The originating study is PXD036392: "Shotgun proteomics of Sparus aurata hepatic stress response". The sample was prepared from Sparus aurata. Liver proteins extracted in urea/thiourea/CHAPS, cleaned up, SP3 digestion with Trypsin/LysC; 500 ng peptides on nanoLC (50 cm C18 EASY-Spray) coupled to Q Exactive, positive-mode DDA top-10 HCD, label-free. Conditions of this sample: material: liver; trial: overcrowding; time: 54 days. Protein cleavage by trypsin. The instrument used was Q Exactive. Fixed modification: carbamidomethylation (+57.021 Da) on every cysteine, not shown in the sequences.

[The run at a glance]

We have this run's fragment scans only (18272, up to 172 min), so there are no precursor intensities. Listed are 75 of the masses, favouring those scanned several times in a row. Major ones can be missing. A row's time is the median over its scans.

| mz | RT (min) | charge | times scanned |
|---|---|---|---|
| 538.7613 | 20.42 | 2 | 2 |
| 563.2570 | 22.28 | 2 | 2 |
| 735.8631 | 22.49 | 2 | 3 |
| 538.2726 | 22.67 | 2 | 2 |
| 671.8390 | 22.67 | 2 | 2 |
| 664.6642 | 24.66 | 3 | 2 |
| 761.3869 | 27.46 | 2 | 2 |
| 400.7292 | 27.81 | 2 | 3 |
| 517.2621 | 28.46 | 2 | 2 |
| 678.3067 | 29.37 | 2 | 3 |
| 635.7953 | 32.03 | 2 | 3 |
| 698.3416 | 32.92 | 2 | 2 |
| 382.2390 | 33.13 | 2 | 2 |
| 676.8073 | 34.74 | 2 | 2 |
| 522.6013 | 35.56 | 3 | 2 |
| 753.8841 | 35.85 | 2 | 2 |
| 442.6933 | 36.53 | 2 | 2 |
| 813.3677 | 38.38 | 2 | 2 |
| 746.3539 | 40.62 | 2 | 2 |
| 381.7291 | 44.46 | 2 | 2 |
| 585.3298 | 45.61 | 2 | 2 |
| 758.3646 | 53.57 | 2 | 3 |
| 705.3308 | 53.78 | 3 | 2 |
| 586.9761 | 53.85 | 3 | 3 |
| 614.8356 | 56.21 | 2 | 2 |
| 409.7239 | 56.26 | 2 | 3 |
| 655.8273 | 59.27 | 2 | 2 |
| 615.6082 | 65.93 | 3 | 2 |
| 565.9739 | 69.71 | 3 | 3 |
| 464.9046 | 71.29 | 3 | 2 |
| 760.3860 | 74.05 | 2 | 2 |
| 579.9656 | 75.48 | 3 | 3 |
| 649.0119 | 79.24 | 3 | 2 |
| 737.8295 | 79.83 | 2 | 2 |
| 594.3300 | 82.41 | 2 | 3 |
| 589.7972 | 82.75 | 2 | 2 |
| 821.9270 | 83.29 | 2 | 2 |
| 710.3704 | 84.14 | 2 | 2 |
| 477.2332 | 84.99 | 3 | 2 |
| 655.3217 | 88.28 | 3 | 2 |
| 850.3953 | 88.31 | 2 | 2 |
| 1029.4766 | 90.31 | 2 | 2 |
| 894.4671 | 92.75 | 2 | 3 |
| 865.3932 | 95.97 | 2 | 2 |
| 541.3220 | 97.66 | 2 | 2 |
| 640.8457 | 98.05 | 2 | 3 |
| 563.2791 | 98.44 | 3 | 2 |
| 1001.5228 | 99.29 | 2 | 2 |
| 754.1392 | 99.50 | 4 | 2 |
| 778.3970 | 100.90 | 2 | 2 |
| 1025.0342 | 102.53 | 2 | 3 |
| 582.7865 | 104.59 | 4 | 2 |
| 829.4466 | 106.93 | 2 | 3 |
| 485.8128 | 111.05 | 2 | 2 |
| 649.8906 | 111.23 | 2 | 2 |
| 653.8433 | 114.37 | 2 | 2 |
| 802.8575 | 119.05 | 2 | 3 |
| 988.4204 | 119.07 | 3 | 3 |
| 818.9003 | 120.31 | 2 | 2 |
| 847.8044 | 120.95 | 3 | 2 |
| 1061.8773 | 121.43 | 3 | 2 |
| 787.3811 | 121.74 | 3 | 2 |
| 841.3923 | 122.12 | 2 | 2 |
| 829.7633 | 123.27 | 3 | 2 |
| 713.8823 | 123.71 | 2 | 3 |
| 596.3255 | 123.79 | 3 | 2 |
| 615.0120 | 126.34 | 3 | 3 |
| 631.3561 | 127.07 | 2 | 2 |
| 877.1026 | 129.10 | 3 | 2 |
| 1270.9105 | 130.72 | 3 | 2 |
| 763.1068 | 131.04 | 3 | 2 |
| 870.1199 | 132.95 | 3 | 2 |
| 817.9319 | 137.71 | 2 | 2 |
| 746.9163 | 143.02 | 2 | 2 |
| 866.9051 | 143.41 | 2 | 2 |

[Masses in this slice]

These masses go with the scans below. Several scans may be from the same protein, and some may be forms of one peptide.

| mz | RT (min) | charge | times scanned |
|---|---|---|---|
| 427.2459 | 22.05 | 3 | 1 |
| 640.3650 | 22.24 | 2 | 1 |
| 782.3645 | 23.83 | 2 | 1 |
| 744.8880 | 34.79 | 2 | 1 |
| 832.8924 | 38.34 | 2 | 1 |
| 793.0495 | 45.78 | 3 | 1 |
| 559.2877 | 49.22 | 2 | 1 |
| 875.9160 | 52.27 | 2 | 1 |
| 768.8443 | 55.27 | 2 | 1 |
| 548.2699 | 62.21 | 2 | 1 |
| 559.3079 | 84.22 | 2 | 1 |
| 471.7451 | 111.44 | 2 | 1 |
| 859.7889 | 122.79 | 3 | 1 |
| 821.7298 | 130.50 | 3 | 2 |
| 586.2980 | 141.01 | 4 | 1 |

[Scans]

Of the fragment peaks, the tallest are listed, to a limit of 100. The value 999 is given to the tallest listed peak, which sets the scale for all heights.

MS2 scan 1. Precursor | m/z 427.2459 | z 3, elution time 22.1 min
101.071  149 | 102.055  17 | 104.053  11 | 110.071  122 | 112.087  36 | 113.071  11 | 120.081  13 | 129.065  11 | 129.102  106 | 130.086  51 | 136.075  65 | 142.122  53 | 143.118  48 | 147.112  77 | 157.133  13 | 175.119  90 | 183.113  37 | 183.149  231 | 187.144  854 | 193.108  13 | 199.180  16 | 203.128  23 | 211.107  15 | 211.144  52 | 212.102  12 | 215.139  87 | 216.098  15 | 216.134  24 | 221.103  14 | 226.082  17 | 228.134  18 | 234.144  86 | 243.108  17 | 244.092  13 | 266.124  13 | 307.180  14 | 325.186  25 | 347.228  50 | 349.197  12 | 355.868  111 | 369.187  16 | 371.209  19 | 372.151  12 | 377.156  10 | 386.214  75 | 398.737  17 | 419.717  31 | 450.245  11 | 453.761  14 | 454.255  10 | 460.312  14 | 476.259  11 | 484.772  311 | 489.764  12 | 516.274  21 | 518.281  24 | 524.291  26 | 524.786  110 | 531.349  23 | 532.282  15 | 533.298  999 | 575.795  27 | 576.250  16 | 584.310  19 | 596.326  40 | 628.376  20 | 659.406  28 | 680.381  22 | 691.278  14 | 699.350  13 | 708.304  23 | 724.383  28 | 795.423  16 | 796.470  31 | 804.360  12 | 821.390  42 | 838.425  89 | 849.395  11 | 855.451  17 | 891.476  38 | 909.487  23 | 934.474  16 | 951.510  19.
Candidates, best first:
1. TIPINQARPNR (99%)
Annotated peaks: 175.119 -> y1+; 386.214 -> y3+; 307.180 -> y5++; 371.209 -> y6++; 855.451 -> y7+; 484.772 -> y8++; 533.298 -> y9++; 355.868 -> y9+++; 215.139 -> b2+; 369.187 -> y3-NH3+; 596.326 -> y5-NH3+; 724.383 -> y6-NH3+; 838.425 -> y7-NH3+; 419.717 -> y7-NH3++; 951.510 -> y8-NH3+; 476.259 -> y8-NH3++; 524.786 -> y9-NH3++; 187.144 -> a2+; 183.149 -> int(IP-CO); 211.144 -> int(IP); 212.102 -> int(PN); 228.134 -> int(IN); 243.108 -> int(NQ); 325.186 -> int(PIN); 680.381 -> int(PINQAR); 101.071 -> Imm-Q; 112.087 -> Imm-R-NH3

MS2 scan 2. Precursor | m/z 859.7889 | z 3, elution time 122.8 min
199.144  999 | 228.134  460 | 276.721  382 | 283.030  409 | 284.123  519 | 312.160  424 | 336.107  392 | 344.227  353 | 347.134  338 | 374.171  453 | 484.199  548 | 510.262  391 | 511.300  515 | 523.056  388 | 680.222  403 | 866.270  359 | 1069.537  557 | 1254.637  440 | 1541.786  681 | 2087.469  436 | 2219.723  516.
Candidates, best first:
1. VVLGAPDEAALSSLSENLTQAGVAHK (60%)
2. another sequence or form (40%)
Annotated peaks: 511.300 -> y5+; 1254.637 -> y12+; 1541.786 -> y15+; 1069.537 -> y21++; 199.144 -> b2+; 228.134 -> int(AGV); 284.123 -> int(APD); 484.199 -> int(PDEAA)

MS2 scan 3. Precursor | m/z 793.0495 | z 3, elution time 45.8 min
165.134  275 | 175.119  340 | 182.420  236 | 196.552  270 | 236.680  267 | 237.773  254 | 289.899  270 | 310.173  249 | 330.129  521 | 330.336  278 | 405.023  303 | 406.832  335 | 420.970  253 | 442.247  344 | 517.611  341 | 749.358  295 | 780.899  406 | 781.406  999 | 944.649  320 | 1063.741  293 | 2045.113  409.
Candidates, best first: no peptide assigned

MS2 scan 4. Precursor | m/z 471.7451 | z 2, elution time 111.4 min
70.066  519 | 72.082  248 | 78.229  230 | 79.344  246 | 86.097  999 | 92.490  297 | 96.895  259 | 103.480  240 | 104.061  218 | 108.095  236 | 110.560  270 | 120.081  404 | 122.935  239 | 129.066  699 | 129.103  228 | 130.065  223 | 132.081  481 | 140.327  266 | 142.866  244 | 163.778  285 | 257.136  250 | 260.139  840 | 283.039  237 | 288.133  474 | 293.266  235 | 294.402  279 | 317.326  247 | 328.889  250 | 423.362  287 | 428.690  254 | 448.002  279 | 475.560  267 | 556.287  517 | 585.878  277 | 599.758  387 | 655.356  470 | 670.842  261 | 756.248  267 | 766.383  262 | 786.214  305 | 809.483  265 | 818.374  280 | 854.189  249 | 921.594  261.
Candidates, best first:
1. TWVSFFR (90%)
Annotated peaks: 556.287 -> y4+; 655.356 -> y5+; 288.133 -> b2+; 260.139 -> a2+; 72.082 -> Imm-V; 120.081 -> Imm-F

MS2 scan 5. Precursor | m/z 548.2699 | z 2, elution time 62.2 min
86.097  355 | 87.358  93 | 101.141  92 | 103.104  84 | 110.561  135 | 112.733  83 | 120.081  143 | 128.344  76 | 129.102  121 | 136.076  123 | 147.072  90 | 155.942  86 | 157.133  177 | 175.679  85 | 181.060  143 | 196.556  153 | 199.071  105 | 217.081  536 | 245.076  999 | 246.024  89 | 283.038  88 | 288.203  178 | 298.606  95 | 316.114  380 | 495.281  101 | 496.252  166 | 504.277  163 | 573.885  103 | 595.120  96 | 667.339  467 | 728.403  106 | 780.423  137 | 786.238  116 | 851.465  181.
Candidates, best first:
1. DEAIYSEIR (99%)
Annotated peaks: 288.203 -> y2+; 504.277 -> y4+; 667.339 -> y5+; 780.423 -> y6+; 851.465 -> y7+; 245.076 -> b2+; 316.114 -> b3+; 217.081 -> a2+; 86.097 -> Imm-L/I; 136.076 -> Imm-Y

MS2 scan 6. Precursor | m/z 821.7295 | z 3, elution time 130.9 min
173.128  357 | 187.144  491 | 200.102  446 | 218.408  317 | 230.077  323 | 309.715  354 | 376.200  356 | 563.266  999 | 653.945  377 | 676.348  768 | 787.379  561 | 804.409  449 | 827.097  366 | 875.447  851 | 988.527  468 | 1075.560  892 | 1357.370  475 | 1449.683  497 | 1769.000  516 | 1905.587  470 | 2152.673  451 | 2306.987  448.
Candidates, best first:
1. TINPTDGMAICDVSLAQISDVDK (90%)
Annotated peaks: 563.266 -> y5+; 676.348 -> y6+; 804.409 -> y7+; 875.447 -> y8+; 988.527 -> y9+; 1075.560 -> y10+; 1449.683 -> y13+; 787.379 -> y7-NH3+; 187.144 -> a2+; 200.102 -> int(AQ)

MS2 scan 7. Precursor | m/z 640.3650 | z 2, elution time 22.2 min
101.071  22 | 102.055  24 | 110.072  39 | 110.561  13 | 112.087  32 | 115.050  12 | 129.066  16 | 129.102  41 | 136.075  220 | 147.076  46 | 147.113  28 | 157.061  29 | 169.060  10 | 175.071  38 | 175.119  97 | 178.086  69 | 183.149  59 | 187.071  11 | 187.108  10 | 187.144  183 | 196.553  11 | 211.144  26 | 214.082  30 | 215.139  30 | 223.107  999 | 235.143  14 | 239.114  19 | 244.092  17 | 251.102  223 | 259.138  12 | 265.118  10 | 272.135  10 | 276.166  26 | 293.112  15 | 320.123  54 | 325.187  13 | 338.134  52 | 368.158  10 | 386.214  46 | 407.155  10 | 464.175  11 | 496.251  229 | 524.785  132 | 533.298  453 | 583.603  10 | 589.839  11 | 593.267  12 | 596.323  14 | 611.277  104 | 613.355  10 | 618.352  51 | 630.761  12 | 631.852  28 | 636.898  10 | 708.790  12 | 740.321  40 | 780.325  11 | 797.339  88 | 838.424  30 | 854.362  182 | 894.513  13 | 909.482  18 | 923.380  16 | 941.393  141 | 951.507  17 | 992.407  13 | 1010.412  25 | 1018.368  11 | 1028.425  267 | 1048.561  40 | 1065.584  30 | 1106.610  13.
Same neutral mass as scan 1, at another charge and at about the same time. Recurring here: scan 1's b2+, y1+, y3+ and y9++.
Candidates, best first:
1. TIPINQARPNR (99%)
Annotated peaks: 175.119 -> y1+; 386.214 -> y3+; 613.355 -> y5+; 1065.584 -> y9+; 533.298 -> y9++; 589.839 -> y10++; 215.139 -> b2+; 894.513 -> b8+; 272.135 -> y2-NH3+; 596.323 -> y5-NH3+; 838.424 -> y7-NH3+; 951.507 -> y8-NH3+; 1048.561 -> y9-NH3+; 524.785 -> y9-NH3++; 187.144 -> a2+; 631.852 -> parent-NH3++; 325.187 -> int(PIN); 101.071 -> Imm-Q; 112.087 -> Imm-R-NH3

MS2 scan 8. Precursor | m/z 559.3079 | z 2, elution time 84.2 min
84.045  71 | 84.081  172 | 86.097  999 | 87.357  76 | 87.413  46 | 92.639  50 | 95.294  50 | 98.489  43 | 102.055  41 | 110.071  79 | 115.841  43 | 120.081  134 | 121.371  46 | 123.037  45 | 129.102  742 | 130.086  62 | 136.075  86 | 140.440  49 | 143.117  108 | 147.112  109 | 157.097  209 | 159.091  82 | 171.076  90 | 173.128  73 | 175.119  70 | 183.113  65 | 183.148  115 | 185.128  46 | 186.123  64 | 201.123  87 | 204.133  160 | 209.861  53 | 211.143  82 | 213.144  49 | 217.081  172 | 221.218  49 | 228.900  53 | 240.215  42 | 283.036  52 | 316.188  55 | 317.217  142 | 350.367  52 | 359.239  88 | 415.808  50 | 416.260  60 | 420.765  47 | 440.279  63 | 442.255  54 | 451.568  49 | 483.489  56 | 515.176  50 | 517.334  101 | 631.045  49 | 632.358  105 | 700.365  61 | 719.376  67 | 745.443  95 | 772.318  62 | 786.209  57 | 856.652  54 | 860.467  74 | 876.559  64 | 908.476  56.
Candidates, best first:
1. GVTDLDTVLGK (99%)
Annotated peaks: 147.112 -> y1+; 204.133 -> y2+; 317.217 -> y3+; 517.334 -> y5+; 632.358 -> y6+; 745.443 -> y7+; 860.467 -> y8+; 157.097 -> b2+; 130.086 -> y1-NH3+; 186.123 -> y2-H2O+; 129.102 -> a2+; 173.128 -> int(VT-CO); 183.113 -> int(VT-H2O); 201.123 -> int(VT); 217.081 -> int(TD); 84.081 -> Imm-K-NH3; 86.097 -> Imm-L/I

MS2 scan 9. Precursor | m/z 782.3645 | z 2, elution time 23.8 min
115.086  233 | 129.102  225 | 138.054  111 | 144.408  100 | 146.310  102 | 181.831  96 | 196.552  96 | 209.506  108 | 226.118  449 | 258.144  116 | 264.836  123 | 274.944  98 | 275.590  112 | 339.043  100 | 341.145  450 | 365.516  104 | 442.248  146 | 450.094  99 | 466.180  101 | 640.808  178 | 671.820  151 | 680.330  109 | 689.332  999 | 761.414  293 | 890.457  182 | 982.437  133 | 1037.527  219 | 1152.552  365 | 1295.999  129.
Candidates, best first:
1. ADPQDFEGTEAQKK (90%)
Annotated peaks: 761.414 -> y7+; 890.457 -> y8+; 1037.527 -> y9+; 1152.552 -> y10+; 640.808 -> y11++; 689.332 -> y12++; 129.102 -> y1-H2O+; 680.330 -> y12-H2O++; 226.118 -> int(PQ); 341.145 -> int(DPQ)

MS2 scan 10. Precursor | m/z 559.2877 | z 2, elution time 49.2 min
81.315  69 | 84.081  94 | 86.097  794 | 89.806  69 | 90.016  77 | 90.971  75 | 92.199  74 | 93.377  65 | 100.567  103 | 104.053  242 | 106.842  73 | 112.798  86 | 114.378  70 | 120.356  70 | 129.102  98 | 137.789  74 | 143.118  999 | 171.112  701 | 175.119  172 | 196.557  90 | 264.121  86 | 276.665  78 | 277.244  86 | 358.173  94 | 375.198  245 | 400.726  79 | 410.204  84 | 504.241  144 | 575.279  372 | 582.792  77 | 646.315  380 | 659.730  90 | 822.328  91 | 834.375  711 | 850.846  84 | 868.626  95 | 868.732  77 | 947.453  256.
Candidates, best first:
1. AVLGMAAEAER (99%)
Annotated peaks: 175.119 -> y1+; 375.198 -> y3+; 504.241 -> y4+; 575.279 -> y5+; 646.315 -> y6+; 834.375 -> y8+; 947.453 -> y9+; 171.112 -> b2+; 358.173 -> y3-NH3+; 143.118 -> a2+; 86.097 -> Imm-L/I; 104.053 -> Imm-M

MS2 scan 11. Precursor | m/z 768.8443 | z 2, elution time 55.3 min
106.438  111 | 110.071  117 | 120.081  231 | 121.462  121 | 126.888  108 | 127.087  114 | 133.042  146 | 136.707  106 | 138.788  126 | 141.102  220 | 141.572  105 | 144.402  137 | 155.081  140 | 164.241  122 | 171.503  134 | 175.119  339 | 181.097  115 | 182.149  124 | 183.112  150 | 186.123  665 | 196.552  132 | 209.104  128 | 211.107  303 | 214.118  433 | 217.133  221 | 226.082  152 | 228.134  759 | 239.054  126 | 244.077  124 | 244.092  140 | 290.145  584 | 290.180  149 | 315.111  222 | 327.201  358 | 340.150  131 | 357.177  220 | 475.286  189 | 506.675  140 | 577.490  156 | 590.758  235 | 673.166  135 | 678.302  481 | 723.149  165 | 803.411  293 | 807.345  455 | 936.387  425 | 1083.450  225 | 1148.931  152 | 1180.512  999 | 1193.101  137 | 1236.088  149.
Candidates, best first:
1. LNEPFEETTADDR (99%)
Annotated peaks: 175.119 -> y1+; 290.145 -> y2+; 678.302 -> y6+; 807.345 -> y7+; 936.387 -> y8+; 1083.450 -> y9+; 1180.512 -> y10+; 590.758 -> y10++; 228.134 -> b2+; 357.177 -> b3+; 211.107 -> b2-NH3+; 340.150 -> b3-NH3+; 226.082 -> int(NE-H2O); 244.092 -> int(NE); 120.081 -> Imm-F

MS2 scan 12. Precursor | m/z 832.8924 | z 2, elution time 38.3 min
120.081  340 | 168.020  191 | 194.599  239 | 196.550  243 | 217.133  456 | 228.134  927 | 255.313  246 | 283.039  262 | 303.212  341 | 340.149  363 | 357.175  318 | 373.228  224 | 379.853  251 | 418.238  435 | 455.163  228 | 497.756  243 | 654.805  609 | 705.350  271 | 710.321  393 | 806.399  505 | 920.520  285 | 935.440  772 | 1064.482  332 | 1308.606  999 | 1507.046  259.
Compared with scan 11, the neutral mass is about 128.10 Da heavier. Recurring here: scan 11's b2+ and b3+. Shifted by that mass: that scan's y1+ to 303.212 (y2+ here), y2+ to 418.238 (y3+ here), y6+ to 806.399 (y7+ here), y7+ to 935.440 (y8+ here), y8+ to 1064.482 (y9+ here).
Candidates, best first:
1. LNEPFEETTADDRK (99%)
Annotated peaks: 303.212 -> y2+; 418.238 -> y3+; 705.350 -> y6+; 806.399 -> y7+; 935.440 -> y8+; 1064.482 -> y9+; 1308.606 -> y11+; 654.805 -> y11++; 228.134 -> b2+; 357.175 -> b3+; 710.321 -> y12-H2O++; 340.149 -> b3-NH3+; 120.081 -> Imm-F

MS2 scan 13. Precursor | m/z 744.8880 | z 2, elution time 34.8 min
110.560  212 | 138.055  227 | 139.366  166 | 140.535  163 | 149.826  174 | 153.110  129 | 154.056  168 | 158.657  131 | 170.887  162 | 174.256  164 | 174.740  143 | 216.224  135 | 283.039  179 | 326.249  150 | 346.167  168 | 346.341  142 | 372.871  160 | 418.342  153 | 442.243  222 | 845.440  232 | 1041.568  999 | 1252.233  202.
Candidates, best first:
1. FSNVKSLQHLCR (50%)
2. another sequence or form (50%)
Annotated peaks: 1041.568 -> b9+

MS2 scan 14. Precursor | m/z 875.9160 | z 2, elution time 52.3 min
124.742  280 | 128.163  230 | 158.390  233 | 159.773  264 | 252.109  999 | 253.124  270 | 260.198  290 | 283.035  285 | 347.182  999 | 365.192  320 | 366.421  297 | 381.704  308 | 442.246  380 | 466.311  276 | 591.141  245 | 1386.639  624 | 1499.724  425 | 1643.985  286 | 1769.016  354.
Candidates, best first:
1. HNLPDADAQEAAEEIK (60%)
2. another sequence or form (40%)
Annotated peaks: 260.198 -> y2+; 1386.639 -> y13+; 1499.724 -> y14+; 252.109 -> b2+; 365.192 -> b3+; 347.182 -> b3-H2O+

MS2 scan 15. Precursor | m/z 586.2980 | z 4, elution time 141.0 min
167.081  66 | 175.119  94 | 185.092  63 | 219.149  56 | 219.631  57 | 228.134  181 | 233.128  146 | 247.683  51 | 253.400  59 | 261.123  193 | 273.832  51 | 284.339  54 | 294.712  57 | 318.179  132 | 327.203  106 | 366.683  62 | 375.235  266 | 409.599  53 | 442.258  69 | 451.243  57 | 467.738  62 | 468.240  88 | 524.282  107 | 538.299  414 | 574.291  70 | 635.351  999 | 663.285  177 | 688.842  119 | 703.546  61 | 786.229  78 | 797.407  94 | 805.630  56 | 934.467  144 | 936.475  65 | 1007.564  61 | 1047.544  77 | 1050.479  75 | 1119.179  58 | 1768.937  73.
Candidates, best first:
1. INVFHWHIVDDPSFPYLSR (99%)
Annotated peaks: 175.119 -> y1+; 375.235 -> y3+; 538.299 -> y4+; 635.351 -> y5+; 318.179 -> y5++; 228.134 -> b2+; 327.203 -> b3+; 797.407 -> b6+; 934.467 -> b7+; 467.738 -> b7++; 1047.544 -> b8+; 524.282 -> b8++; 688.842 -> b11++; 167.081 -> int(PS-H2O); 185.092 -> int(PS); 233.128 -> int(PY-CO); 261.123 -> int(PY); 574.291 -> int(HWHI)

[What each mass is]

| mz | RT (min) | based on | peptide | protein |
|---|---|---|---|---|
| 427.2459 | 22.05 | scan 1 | TIPINQARPNR | ALDH1L1 |
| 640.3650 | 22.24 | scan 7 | TIPINQARPNR | ALDH1L1 |
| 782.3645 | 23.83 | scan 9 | ADPQDFEGTEAQKK | HEXB |
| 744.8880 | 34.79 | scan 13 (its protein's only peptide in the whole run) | FSNVKSLQHLCR (only a guess) | SOCS7, if the peptide is right (rests on one peptide) |
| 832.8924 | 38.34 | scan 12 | LNEPFEETTADDRK | fabp4a |
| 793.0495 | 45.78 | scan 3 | not assigned | - |
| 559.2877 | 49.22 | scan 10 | AVLGMAAEAER | GLYCTK |
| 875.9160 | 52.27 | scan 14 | HNLPDADAQEAAEEIK (uncertain) | GLYCTK, if the peptide is right |
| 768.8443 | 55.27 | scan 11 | LNEPFEETTADDR | fabp4a |
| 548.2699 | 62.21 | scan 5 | DEAIYSEIR | PSME2 |
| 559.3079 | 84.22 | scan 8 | GVTDLDTVLGK | AIMP2 |
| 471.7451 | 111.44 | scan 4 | TWVSFFR | AOC3 |
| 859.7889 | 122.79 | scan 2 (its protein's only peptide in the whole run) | VVLGAPDEAALSSLSENLTQAGVAHK (uncertain) | PTRHD1, if the peptide is right (rests on one peptide) |
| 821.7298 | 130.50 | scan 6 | TINPTDGMAICDVSLAQISDVDK | ALDH1L1 |
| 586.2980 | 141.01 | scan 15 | INVFHWHIVDDPSFPYLSR | HEXB |

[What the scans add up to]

- Scans 1, 6 and 7: 2 peptides of Aldehyde dehydrogenase 1 family member L1 (ALDH1L1, A0A671UEE5). These scans cover residues 489-511 and 592-602 of its 950 residues.
- Scans 9 and 15: 2 peptides of Beta-hexosaminidase (HEXB, A0A671W3X0). These scans cover residues 226-244 and 464-477 of its 556 residues.
- Scans 11 and 12: 2 peptides of Cellular retinoic acid-binding protein 1 (fabp4a, A0A671U0W9). These scans cover residues 68-81 of its 134 residues.